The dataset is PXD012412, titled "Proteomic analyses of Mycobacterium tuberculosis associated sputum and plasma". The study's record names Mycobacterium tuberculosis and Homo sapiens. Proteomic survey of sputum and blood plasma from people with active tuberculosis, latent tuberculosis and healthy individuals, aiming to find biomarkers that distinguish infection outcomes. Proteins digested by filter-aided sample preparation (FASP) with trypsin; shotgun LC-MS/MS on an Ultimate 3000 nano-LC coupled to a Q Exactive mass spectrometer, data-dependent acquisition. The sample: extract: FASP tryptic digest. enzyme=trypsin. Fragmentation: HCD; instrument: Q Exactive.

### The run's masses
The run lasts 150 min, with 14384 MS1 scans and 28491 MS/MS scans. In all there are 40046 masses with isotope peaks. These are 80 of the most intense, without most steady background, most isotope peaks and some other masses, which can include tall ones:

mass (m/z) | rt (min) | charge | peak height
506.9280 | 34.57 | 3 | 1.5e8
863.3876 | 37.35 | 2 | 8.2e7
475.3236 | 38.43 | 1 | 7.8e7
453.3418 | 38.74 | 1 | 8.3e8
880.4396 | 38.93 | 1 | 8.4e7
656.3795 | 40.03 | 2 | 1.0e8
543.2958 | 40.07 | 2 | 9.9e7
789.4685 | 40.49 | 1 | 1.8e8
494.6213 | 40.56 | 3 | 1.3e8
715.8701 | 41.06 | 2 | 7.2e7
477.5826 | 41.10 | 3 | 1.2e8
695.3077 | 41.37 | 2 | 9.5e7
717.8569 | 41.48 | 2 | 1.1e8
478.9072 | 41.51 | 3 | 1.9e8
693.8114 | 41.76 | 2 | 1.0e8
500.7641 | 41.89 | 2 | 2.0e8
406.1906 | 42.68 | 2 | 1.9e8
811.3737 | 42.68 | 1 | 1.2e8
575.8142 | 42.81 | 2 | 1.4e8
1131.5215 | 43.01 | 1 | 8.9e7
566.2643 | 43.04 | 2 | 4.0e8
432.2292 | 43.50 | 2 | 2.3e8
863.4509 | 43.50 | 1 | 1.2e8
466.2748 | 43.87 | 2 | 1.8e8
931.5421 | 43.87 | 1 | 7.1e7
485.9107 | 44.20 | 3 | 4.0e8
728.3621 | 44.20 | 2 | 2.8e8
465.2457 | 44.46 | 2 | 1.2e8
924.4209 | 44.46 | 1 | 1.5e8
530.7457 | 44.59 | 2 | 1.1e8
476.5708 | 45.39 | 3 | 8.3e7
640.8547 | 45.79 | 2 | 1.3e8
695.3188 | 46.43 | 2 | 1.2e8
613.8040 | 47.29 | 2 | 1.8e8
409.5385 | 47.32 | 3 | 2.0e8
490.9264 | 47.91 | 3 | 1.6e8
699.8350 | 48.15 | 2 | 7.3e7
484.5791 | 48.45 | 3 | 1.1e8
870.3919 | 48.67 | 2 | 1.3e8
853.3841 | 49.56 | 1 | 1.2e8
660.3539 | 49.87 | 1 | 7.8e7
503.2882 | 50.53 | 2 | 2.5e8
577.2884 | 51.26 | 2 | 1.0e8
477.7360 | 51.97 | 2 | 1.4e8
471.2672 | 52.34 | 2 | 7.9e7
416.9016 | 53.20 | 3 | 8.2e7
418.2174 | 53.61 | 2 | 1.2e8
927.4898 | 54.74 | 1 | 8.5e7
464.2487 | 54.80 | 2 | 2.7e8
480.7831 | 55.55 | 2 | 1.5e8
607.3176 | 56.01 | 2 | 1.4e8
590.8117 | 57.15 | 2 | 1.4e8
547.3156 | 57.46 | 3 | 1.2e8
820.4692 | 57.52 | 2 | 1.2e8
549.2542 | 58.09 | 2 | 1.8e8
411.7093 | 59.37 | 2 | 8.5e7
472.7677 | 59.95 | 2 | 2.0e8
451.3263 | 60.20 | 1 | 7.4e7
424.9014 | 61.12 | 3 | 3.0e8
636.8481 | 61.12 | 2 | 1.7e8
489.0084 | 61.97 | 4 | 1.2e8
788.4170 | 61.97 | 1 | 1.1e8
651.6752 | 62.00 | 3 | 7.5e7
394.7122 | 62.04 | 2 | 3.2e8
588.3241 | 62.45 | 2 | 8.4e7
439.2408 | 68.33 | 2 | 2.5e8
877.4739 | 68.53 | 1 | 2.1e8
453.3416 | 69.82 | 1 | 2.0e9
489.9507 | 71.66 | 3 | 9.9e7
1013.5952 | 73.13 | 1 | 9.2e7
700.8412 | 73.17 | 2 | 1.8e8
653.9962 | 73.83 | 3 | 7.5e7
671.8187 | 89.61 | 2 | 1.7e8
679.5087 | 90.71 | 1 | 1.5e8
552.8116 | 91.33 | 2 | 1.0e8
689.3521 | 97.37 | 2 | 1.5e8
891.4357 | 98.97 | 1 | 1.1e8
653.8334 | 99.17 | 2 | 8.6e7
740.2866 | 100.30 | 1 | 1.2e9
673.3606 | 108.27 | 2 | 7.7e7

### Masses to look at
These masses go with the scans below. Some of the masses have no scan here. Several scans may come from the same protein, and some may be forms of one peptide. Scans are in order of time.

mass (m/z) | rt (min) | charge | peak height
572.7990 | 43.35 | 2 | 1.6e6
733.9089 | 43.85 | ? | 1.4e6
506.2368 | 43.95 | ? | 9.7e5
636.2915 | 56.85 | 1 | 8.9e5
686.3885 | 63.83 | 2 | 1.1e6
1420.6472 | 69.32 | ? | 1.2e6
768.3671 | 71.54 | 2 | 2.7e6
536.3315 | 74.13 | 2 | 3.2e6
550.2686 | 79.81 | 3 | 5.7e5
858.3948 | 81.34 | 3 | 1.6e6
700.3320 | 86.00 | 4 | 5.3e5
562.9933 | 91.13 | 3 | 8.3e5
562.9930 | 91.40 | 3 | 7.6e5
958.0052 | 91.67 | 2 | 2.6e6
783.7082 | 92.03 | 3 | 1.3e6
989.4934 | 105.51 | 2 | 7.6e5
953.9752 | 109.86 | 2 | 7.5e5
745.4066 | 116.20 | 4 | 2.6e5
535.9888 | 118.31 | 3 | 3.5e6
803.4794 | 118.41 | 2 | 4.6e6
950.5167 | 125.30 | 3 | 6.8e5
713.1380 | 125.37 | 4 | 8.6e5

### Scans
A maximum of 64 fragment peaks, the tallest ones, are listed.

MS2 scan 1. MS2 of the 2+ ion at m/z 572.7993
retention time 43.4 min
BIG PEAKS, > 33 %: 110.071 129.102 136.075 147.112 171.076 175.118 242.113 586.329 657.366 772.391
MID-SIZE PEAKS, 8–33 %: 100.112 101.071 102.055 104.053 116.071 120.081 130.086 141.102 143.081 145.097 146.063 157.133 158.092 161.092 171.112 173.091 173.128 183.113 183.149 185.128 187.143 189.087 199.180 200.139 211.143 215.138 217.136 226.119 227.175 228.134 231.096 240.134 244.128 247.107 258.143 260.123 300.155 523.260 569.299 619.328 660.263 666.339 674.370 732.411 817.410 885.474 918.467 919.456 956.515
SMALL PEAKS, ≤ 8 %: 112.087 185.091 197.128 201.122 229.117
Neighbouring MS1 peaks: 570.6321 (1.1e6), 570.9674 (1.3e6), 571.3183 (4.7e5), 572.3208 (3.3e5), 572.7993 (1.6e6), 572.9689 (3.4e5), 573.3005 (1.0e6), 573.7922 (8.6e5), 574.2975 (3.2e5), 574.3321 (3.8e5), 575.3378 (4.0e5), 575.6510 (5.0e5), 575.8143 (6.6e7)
Assigned peaks:
ion	m/z
y1 +R	175.12
y5	586.33
y6 +A	657.37
y7 +D	772.39
y8 +I	885.47
y9 +A	956.52
b2 +ST	189.09
b3 +A	260.12
y1-NH3	158.09
y5-NH3	569.30
b2-H2O	171.08
b3-H2O	242.11
a2	161.09
int(AID)	300.16
R-NH3 immonium	112.09
Interpretation: STAIDAPSNLR (0.99)

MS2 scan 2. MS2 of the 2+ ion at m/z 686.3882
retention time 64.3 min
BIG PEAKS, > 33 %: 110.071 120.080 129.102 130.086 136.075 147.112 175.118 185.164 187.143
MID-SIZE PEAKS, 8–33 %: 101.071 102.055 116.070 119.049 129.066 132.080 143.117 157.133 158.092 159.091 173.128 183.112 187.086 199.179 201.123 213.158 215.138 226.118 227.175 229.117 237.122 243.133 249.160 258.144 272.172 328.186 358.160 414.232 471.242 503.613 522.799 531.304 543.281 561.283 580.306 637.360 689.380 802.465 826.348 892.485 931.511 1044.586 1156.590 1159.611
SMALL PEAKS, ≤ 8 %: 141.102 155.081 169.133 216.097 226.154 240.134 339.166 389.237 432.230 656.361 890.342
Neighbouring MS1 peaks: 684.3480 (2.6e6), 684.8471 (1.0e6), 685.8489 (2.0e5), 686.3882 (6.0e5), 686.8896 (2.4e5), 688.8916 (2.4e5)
Assigned peaks:
ion	m/z
y1 +K	147.11
y3 +IE	389.24
y5 +GD	561.28
y6 +K	689.38
y7 +L	802.47
y8 +E	931.51
y9 +L	1044.59
y9++	522.80
y10 +D	1159.61
y10++	580.31
b2 +VL	213.16
b3 +D	328.19
y1-H2O	129.10
y1-NH3	130.09
y2-H2O	258.14
y5-H2O	543.28
a2	185.16
int(DLE)	358.16
int(LKGD)	414.23
int(LDLE)	471.24
E immonium	102.06
Interpretation: VLDLELKGDIEK (0.99)

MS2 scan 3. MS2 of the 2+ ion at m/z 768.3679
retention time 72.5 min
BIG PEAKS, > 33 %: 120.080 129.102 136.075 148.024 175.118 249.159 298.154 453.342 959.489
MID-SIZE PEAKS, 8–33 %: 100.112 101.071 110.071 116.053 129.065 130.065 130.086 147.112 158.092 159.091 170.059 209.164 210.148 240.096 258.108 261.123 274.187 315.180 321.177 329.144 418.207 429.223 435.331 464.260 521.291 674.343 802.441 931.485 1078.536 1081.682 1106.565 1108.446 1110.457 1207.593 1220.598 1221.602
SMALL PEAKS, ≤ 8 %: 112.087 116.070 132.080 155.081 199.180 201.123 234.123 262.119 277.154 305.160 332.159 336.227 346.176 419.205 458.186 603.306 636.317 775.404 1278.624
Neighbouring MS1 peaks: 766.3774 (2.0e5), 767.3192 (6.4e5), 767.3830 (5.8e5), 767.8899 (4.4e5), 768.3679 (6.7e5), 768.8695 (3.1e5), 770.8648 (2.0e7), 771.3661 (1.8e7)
Assigned peaks:
ion	m/z
y1 +R	175.12
y2 +V	274.19
y5 +AEE	603.31
y6 +A	674.34
y7 +K	802.44
y8 +E	931.49
y9 +F	1078.54
y10 +E	1207.59
y11 +A	1278.62
b2 +(ac)-SQ	258.11
b3 +A	329.14
b4 +E	458.19
y1-NH3	158.09
b2-H2O	240.10
Q immonium	101.07
R-NH3 immonium	112.09
F immonium	120.08
Interpretation: (ac)-SQAEFEKAAEEVR (0.99)
Another precursor seems to contribute: WKNFPSPVDAAFR (2+), giving b2 315.18, b3 429.22, y4 464.26, y7 775.40, y9 959.49, y10 1106.57, y11 1220.60

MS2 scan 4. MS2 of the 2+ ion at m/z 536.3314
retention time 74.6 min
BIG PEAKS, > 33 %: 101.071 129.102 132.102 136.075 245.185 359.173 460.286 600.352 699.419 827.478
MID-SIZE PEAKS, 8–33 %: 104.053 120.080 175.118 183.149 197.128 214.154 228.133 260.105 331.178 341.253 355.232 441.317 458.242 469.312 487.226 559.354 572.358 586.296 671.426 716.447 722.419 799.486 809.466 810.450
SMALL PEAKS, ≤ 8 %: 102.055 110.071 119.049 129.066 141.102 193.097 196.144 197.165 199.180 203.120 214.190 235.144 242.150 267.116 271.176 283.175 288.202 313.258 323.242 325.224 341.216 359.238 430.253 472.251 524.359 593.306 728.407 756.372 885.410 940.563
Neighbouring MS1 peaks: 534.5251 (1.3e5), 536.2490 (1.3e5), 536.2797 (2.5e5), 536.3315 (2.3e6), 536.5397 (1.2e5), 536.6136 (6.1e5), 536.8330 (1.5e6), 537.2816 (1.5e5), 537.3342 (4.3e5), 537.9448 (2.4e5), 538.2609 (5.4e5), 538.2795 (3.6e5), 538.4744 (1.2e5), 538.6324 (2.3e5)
Assigned peaks:
ion	m/z
y1 +I	132.10
y2 +I	245.19
b3 +KIV	341.25
b5 +GA	469.31
b6 +M	600.35
b7 +V	699.42
b8 +Q	827.48
b9 +I	940.56
y3-H2O	355.23
b3-H2O	323.24
b8-H2O	809.47
b8-NH3	810.45
a2	214.19
a3	313.26
a5	441.32
a6	572.36
a7	671.43
a8	799.49
int(VGA)	228.13
int(GAM)	260.11
int(VQI)	341.22
int(MVQ)	359.17
Q immonium	101.07
M immonium	104.05
Interpretation: KIVGAMVQII (0.99)

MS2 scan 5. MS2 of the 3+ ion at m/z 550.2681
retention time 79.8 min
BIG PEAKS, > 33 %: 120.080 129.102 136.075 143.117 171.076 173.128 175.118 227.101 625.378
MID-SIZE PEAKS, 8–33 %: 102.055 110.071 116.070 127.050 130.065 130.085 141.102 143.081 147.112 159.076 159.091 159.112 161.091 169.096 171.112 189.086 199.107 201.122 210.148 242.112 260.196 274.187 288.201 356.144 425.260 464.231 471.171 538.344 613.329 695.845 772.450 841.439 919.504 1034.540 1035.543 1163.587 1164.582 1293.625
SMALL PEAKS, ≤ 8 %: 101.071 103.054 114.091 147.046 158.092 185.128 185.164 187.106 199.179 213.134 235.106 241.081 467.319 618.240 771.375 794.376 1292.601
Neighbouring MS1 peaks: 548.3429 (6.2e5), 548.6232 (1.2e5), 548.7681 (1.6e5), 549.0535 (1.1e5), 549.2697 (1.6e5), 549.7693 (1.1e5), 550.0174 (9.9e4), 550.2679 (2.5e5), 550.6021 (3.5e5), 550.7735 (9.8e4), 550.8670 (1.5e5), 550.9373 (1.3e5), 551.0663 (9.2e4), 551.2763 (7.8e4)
Assigned peaks:
ion	m/z
y1 +R	175.12
y2 +I	288.20
y3 +H	425.26
y3++	213.13
y4 +I	538.34
y5 +S	625.38
y6 +F	772.45
y7 +F	919.50
y8 +D	1034.54
y9 +E	1163.59
b2 +TS	189.09
y1-NH3	158.09
b2-H2O	171.08
b3-H2O	242.11
a2	161.09
int(AP-CO)	141.10
int(SA)	159.08
int(AP)	169.10
int(SI-CO)	173.13
int(PE-CO)	199.11
int(SI)	201.12
int(PE)	227.10
int(FS)	235.11
int(PEE)	356.14
int(PEED)	471.17
int(PEEDF)	618.24
E immonium	102.06
H immonium	110.07
F immonium	120.08
y8 isotope	1035.54
y9 isotope	1164.58
Interpretation: TSAPEEDFFSIHIR (0.99)

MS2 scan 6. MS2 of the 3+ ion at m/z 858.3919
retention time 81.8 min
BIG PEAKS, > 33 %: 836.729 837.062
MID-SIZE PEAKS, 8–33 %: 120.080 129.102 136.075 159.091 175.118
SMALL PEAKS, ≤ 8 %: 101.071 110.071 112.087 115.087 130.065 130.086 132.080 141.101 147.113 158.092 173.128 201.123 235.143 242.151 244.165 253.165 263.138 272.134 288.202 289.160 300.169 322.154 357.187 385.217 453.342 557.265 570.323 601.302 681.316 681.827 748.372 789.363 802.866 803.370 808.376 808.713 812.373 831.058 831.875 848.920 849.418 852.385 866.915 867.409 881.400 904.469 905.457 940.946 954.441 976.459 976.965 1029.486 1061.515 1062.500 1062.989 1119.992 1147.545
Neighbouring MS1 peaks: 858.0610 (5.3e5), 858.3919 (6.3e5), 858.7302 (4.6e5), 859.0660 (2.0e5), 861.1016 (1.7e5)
Assigned peaks:
ion	m/z
y1 +R	175.12
y6	812.37
b3 +LRD	385.22
b5 +GD	557.27
b6++ +R	357.19
b10++	681.32
b12++ +NE	802.87
b15++ +GVF	954.44
y1-NH3	158.09
y5-CH4SO	601.30
y6-CH4SO	748.37
y10-CH4SO	1147.55
b2-NH3	253.17
b8-NH3	1029.49
prec-CH4SO+++	836.73
prec-NH3+++	852.39
Q immonium	101.07
R-NH3 immonium	112.09
F immonium	120.08
W immonium	159.09
b12++ isotope	803.37
prec-CH4SO+++ isotope	837.06
Interpretation: LRDGDRFWWENEGVFSM(ox)QQR isolated at M+1 (0.55); else LRDGDRFWWEN(deam)EGVFSM(ox)QQR (0.15); else something unlisted (0.30)
A deamidated peptide is hard to tell from a heavier isotope of the unmodified one.

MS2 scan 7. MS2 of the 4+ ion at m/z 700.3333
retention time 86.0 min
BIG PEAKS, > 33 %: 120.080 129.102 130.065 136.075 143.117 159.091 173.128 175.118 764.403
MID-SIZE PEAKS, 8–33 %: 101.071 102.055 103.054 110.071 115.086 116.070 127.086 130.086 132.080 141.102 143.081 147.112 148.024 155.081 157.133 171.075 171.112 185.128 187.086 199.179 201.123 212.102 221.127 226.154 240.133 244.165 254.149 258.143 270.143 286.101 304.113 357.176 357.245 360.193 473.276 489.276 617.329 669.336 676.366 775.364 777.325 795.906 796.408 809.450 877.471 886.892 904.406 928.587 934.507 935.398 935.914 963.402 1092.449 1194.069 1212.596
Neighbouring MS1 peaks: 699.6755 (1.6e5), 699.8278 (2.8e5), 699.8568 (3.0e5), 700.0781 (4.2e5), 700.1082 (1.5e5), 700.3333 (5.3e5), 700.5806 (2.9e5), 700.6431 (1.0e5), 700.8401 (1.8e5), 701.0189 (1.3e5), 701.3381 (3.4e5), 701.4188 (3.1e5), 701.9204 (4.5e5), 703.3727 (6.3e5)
Assigned peaks:
ion	m/z
y1 +K	147.11
y11++	669.34
y14++ +PGV	795.91
b6	777.33
b7 +W	963.40
b8 +E	1092.45
y1-H2O	129.10
y1-NH3	130.09
y2-NH3	258.14
int(PGV)	254.15
Q immonium	101.07
E immonium	102.06
F immonium	120.08
W immonium	159.09
y14++ isotope	796.41
Interpretation: DGDRFWWENPGVFTNEQKDSLQK isolated at M+2 (0.90)

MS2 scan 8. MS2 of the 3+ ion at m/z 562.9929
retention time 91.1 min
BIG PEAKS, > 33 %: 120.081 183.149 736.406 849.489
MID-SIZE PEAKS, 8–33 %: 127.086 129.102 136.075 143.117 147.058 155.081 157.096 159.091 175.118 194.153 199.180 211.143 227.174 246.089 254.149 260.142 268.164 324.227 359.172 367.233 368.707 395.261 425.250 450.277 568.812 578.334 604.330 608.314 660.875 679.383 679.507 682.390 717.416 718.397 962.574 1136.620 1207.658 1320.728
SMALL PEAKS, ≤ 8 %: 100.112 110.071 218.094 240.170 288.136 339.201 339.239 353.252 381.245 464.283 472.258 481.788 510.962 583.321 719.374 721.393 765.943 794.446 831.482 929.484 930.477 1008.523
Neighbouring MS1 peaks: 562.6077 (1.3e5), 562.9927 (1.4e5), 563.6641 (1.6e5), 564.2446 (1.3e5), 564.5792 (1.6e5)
Assigned peaks:
ion	m/z
y3 +FRK	450.28
y4 +Q	578.33
y5 +T	679.38
y6 +G	736.41
y6++	368.71
y7 +I	849.49
y7++	425.25
y8 +I	962.57
y8++	481.79
y9 +C(pam)	1136.62
y9++	568.81
y10 +A	1207.66
y10++	604.33
y11 +L	1320.73
y11++	660.88
y12++ +L	717.42
y13++ +P	765.94
y13+++	510.96
y14++ +G	794.45
b2 +VG	157.10
b3 +P	254.15
b4 +L	367.23
y6-H2O	718.40
y6-NH3	719.37
y7-H2O	831.48
a2	129.10
a4	339.24
int(GP-CO)	127.09
int(GP)	155.08
int(PL-CO)	183.15
int(LL-CO)	199.18
int(PL)	211.14
int(AC(pam)-CO)	218.09
int(LL)	227.17
int(AC(pam))	246.09
int(C(pam)I-CO)	260.14
int(GPL)	268.16
int(C(pam)I)	288.14
int(PLL)	324.23
int(LAC(pam))	359.17
int(GPLL)	381.25
int(PLLA)	395.26
int(LLAC(pam))	472.26
int(PLLAC(pam)I)	682.39
F immonium	120.08
Interpretation: VGPLLAC(pam)IIGTQFRK (0.90)

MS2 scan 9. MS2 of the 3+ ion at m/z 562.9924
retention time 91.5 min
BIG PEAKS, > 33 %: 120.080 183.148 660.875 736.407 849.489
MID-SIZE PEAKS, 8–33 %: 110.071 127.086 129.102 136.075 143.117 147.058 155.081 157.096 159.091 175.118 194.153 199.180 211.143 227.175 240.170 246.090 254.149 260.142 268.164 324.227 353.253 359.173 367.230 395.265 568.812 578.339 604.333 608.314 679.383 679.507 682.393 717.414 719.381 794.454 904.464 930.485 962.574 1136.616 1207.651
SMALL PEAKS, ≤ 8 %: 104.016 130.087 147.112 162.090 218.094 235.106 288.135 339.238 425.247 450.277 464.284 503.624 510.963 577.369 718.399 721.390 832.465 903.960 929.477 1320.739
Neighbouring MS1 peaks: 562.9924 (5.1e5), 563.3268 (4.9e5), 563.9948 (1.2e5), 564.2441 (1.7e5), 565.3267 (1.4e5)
Same precursor as scan 8 and at about the same time. Recurring here: that scan's y9++, y10, y10++, y11, y11++, y12++, y13+++ and y14++.
Assigned peaks:
ion	m/z
y1 +K	147.11
y3 +FR	450.28
y4 +Q	578.34
y5 +T	679.38
y6 +G	736.41
y7 +I	849.49
y7++	425.25
y8 +I	962.57
y9 +C(pam)	1136.62
y9++	568.81
y10 +A	1207.65
y10++	604.33
y11 +L	1320.74
y11++	660.88
y12++ +L	717.41
y13+++ +P	510.96
y14++ +G	794.45
b2 +VG	157.10
b3 +P	254.15
b4 +L	367.23
y1-NH3	130.09
y6-H2O	718.40
y6-NH3	719.38
y7-NH3	832.47
a2	129.10
a4	339.24
int(GP-CO)	127.09
int(GP)	155.08
int(PL-CO)	183.15
int(LL-CO)	199.18
int(PL)	211.14
int(AC(pam)-CO)	218.09
int(LL)	227.18
int(AC(pam))	246.09
int(C(pam)I-CO)	260.14
int(GPL)	268.16
int(C(pam)I)	288.14
int(PLL)	324.23
int(LAC(pam))	359.17
int(PLLA)	395.27
int(PLLAC(pam)I)	682.39
F immonium	120.08
Interpretation: VGPLLAC(pam)IIGTQFRK (0.90)

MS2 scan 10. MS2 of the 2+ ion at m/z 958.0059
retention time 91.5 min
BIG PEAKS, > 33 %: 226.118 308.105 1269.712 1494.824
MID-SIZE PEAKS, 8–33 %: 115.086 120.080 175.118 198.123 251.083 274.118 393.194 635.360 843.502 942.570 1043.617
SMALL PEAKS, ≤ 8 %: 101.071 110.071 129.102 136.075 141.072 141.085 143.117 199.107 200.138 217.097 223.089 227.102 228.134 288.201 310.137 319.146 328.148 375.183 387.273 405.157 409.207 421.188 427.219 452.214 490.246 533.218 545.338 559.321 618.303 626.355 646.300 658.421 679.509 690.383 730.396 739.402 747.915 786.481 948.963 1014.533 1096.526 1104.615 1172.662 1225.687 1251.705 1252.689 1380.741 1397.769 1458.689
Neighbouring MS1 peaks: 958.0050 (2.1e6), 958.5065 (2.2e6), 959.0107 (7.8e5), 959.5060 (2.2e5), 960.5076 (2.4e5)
Assigned peaks:
ion	m/z
y1 +R	175.12
y2 +L	288.20
y3 +V	387.27
y5 +GT	545.34
y6 +L	658.42
y7 +Q	786.48
y8 +G	843.50
y9 +V	942.57
y10 +T	1043.62
y11 +E	1172.66
y12 +P	1269.71
y12++	635.36
y13 +Q	1397.77
y14 +P	1494.82
y14++	747.92
b2 +FC	251.08
b3 +G	308.11
b4 +L	421.19
b6 +PQ	646.30
y12-H2O	1251.71
y12-NH3	1252.69
y12-H2O++	626.36
y13-NH3	1380.74
y13-H2O++	690.38
y14-NH3++	739.40
a2	223.09
a4	393.19
a6	618.30
int(PQ-CO)	198.12
int(PE-CO)	199.11
int(PQ)	226.12
int(PE)	227.10
int(PET-H2O)	310.14
int(PET)	328.15
int(PETV)	427.22
int(PQPE)	452.21
Q immonium	101.07
F immonium	120.08
Interpretation: FCGLPQPETVGQLGTVLR (0.99)

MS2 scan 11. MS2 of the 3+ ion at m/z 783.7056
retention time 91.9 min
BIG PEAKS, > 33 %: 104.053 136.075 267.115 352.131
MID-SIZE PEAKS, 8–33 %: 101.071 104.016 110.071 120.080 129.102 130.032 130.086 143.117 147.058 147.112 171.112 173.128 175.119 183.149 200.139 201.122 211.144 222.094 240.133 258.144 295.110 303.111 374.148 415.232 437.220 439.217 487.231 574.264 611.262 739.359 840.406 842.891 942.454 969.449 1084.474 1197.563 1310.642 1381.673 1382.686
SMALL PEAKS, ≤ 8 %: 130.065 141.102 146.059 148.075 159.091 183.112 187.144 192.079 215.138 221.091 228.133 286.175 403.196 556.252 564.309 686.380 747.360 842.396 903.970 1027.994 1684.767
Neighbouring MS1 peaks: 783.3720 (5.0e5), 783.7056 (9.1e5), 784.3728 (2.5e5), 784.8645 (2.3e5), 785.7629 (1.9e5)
Assigned peaks: nothing assigned
Interpretation: unknown

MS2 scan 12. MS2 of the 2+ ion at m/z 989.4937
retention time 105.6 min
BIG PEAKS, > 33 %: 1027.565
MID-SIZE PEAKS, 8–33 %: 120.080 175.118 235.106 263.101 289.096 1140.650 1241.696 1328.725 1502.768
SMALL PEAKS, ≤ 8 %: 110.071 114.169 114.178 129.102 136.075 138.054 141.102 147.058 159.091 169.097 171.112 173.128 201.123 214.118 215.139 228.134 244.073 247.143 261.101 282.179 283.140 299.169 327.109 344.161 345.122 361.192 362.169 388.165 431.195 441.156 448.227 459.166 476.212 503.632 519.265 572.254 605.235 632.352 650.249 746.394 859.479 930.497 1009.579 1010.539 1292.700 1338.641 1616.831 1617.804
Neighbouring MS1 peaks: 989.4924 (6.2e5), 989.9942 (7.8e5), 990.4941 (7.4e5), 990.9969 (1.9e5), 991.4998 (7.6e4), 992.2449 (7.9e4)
Assigned peaks:
ion	m/z
y1 +R	175.12
y2 +W	361.19
y3 +S	448.23
y4 +A	519.27
y5 +L	632.35
y6 +N	746.39
y7 +L	859.48
y8 +A	930.50
y9 +P	1027.57
y10 +L	1140.65
y11 +T	1241.70
y12 +S	1328.73
y13 +C(pam)	1502.77
y14 +N	1616.83
b2 +DF	263.10
b3 +V	362.17
b4 +N	476.21
b5 +C(pam)	650.25
b15	1617.80
y9-NH3	1010.54
b3-H2O	344.16
a2	235.11
int(PA-CO)	141.10
int(PA)	169.10
int(VN)	214.12
int(TL)	215.14
int(LN)	228.13
int(FV)	247.14
int(NC(pam)-CO)	261.10
int(LPA)	282.18
int(NC(pam))	289.10
int(ALN)	299.17
int(VNC(pam))	388.17
F immonium	120.08
W immonium	159.09
Interpretation: DFVNC(pam)STLPALNLASWR (0.90)

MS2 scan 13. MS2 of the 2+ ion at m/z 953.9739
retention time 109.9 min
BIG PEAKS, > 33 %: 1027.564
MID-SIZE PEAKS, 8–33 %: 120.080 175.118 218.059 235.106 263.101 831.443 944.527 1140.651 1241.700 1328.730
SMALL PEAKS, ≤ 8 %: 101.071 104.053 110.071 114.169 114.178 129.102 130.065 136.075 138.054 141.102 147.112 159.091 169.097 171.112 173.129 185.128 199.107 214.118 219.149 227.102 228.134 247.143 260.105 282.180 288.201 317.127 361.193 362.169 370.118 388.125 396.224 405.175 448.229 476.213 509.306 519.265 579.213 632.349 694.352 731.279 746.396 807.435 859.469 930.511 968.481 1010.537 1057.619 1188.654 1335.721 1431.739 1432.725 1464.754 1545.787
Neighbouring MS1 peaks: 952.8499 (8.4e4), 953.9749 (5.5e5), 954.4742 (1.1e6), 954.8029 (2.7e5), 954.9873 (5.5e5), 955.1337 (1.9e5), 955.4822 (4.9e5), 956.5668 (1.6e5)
Compared with scan 12, this peptide measures about 71.04 Da lighter. The peaks in common include scan 12's y5, y6, y7, y8, y9, y10, y11 and y12. Shifted by that mass: scan 12's b5 to 579.21, y13 to 1431.74, y14 to 1545.79.
Assigned peaks:
ion	m/z
y1 +R	175.12
y2 +W	361.19
y3 +S	448.23
y4 +A	519.27
y5 +L	632.35
y6 +N	746.40
y7 +L	859.47
y8 +A	930.51
y9 +P	1027.56
y10 +L	1140.65
y11 +T	1241.70
y12 +S	1328.73
y13 +C	1431.74
y14 +N	1545.79
b2 +DF	263.10
b3 +V	362.17
b4 +N	476.21
b5 +C	579.21
y9-NH3	1010.54
a2	235.11
int(PA-CO)	141.10
int(PA)	169.10
int(VN)	214.12
int(NC)	218.06
int(FV-CO)	219.15
int(LN)	228.13
int(FV)	247.14
int(LPA)	282.18
int(VNC)	317.13
int(PALN)	396.22
int(PALNL)	509.31
F immonium	120.08
W immonium	159.09
Interpretation: DFVNCSTLPALNLASWR (0.99)
Another precursor seems to contribute: LAMQEFMILPVGAANFR (2+), giving b2 185.13, y8 831.44, y9 944.53, y11 1188.65, y12 1335.72, y13 1464.75

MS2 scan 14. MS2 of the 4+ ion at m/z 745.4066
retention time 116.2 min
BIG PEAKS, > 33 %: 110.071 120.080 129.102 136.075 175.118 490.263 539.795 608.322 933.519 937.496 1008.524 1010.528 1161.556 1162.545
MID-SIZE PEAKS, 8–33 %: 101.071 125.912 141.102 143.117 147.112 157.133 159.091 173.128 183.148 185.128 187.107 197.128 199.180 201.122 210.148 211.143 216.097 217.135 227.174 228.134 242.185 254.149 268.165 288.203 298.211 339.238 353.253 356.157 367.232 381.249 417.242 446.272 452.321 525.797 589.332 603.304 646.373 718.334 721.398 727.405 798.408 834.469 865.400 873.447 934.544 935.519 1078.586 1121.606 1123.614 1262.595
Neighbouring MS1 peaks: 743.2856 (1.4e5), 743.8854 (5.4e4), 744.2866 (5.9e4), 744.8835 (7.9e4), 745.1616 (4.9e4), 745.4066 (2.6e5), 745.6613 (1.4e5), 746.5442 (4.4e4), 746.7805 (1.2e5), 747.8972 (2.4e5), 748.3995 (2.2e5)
Assigned peaks:
ion	m/z
y1 +R	175.12
y2 +L	288.20
y3 +E	417.24
y5 +AD	603.30
y6 +D	718.33
y7 +F	865.40
y10 +PAQ	1161.56
y11 +T	1262.60
b9++	490.26
b10 +V	1078.59
b10++	539.80
b11++ +V	589.33
int(LAL)	298.21
Q immonium	101.07
H immonium	110.07
F immonium	120.08
Interpretation: KALTGHLEEVVLALLKTPAQFDADELR isolated at M+1 (0.65); else KALTGHLEEVVLALLKTPAQ(deam)FDADELR (0.20)
A deamidated peptide is hard to tell from a heavier isotope of the unmodified one.

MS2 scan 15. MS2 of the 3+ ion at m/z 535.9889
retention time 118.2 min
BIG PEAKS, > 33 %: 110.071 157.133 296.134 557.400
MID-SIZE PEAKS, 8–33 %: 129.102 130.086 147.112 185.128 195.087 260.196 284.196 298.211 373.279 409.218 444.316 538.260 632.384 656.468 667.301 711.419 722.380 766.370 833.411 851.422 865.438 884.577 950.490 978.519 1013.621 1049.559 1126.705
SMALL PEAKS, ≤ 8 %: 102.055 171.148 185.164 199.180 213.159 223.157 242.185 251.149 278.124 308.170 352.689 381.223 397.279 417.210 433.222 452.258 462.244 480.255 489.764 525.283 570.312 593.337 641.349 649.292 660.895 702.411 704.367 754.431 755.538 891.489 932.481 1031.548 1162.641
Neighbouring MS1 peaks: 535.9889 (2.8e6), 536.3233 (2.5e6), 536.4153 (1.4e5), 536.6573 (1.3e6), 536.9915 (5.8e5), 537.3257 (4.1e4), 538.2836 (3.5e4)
Assigned peaks:
ion	m/z
y1 +K	147.11
y2 +L	260.20
y3 +L	373.28
y4 +A	444.32
y5 +L	557.40
y6 +V	656.47
y7 +V	755.54
y8 +E	884.58
y9 +E	1013.62
y10 +L	1126.71
y11++ +H	632.38
y12++ +G	660.90
y13++ +T	711.42
b2 +AL	185.13
b5 +TGH	480.26
b6 +L	593.34
b7 +E	722.38
b8 +E	851.42
b9 +V	950.49
b10 +V	1049.56
b10++	525.28
b11 +L	1162.64
y1-H2O	129.10
y1-NH3	130.09
y2-H2O	242.19
y13-H2O++	702.41
b5-H2O	462.24
b7-H2O	704.37
b7-H2O++	352.69
b8-H2O	833.41
b8-H2O++	417.21
b9-H2O	932.48
b10-H2O	1031.55
a2	157.13
a5	452.26
int(VL-CO)	185.16
int(GH)	195.09
int(VL)	213.16
int(HL)	251.15
int(TGH-H2O)	278.12
int(VLA)	284.20
int(TGH)	296.13
int(LAL)	298.21
int(GHL)	308.17
int(VLAL)	397.28
int(LTGH)	409.22
E immonium	102.06
H immonium	110.07
Interpretation: ALTGHLEEVVLALLK (0.99)

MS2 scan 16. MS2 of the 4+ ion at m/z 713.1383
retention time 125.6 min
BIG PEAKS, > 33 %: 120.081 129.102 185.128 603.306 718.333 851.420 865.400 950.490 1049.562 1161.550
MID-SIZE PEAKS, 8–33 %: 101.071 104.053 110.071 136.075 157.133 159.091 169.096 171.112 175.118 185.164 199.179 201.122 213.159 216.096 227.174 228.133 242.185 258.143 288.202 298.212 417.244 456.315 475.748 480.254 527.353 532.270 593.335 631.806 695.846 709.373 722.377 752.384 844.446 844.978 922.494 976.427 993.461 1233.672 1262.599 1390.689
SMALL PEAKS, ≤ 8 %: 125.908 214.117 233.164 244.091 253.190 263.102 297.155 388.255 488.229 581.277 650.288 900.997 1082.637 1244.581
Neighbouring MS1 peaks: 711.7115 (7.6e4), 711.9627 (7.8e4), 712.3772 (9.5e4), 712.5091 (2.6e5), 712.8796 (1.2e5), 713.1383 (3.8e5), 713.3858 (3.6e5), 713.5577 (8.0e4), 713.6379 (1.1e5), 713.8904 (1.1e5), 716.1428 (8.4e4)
Against scan 15, the neutral mass is about 1243.58 Da heavier. Shared peaks include that scan's b2, b5, b6, b7, b8, b9 and b10. Moved by the same mass: that scan's y1 to 1390.69 (y12 here).
Assigned peaks:
ion	m/z
y1 +R	175.12
y2 +L	288.20
y3 +E	417.24
y4 +D	532.27
y5 +A	603.31
y6 +D	718.33
y7 +F	865.40
y8 +Q	993.46
y10 +PA	1161.55
y10++	581.28
y11 +T	1262.60
y11++	631.81
y12 +K	1390.69
y12++	695.85
y13++ +L	752.38
y15++ +AL	844.45
y16++ +L	901.00
b2 +AL	185.13
b5 +TGH	480.25
b6 +L	593.34
b7 +E	722.38
b8 +E	851.42
b9 +V	950.49
b9++	475.75
b10 +V	1049.56
b12 +LA	1233.67
y8-NH3	976.43
y8-H2O++	488.23
y11-H2O	1244.58
a2	157.13
a9	922.49
int(PA)	169.10
int(VL-CO)	185.16
int(LL-CO)	199.18
int(VL)	213.16
int(LL)	227.17
int(LK)	242.19
int(FD)	263.10
int(PAQ)	297.16
int(LAL)	298.21
int(LLKT)	456.32
Q immonium	101.07
H immonium	110.07
F immonium	120.08
Interpretation: ALTGHLEEVVLALLKTPAQFDADELR (0.99)

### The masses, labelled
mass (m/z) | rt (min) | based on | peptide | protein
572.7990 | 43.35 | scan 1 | STAIDAPSNLR | FN1
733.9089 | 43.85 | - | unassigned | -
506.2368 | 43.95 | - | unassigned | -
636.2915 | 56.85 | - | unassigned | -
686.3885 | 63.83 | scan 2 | VLDLELKGDIEK | ANXA1
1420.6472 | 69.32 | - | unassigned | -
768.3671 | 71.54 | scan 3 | (ac)-SQAEFEKAAEEVR | DBI
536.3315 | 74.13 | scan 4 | KIVGAMVQII | MPO
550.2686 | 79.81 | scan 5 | TSAPEEDFFSIHIR | CYBB (or a close relative)
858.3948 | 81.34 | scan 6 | LRDGDRFWWENEGVFSM(ox)QQR isolated at M+1 (uncertain) | MPO, if the peptide is right
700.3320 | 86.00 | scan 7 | DGDRFWWENPGVFTNEQKDSLQK isolated at M+2 | LPO
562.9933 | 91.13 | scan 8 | VGPLLAC(pam)IIGTQFRK | MPO
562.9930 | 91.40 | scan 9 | VGPLLAC(pam)IIGTQFRK | MPO
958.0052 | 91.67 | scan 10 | FCGLPQPETVGQLGTVLR | MPO
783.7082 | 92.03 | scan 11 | unassigned | -
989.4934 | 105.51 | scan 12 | DFVNC(pam)STLPALNLASWR | MPO
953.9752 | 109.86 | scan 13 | DFVNCSTLPALNLASWR | MPO
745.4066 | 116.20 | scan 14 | KALTGHLEEVVLALLKTPAQFDADELR isolated at M+1 (uncertain) | ANXA1
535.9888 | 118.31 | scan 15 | ALTGHLEEVVLALLK | ANXA1
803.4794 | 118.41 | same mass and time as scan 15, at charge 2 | ALTGHLEEVVLALLK | ANXA1
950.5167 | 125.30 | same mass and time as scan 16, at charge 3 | ALTGHLEEVVLALLKTPAQFDADELR | ANXA1
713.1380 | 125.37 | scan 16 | ALTGHLEEVVLALLKTPAQFDADELR | ANXA1

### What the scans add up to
- Scans 2, 14, 15 and 16: 4 peptides of Annexin A1 (ANXA1, P04083). These scans cover residues 98-124 and 251-262 of its 346 residues.
- Scans 4, 8, 9, 10, 12 and 13: 4 peptides of Myeloperoxidase (MPO, P05164). These scans cover residues 448-457, 605-622, 657-671 and 726-742 of its 745 residues. Scan 6 may belong here too.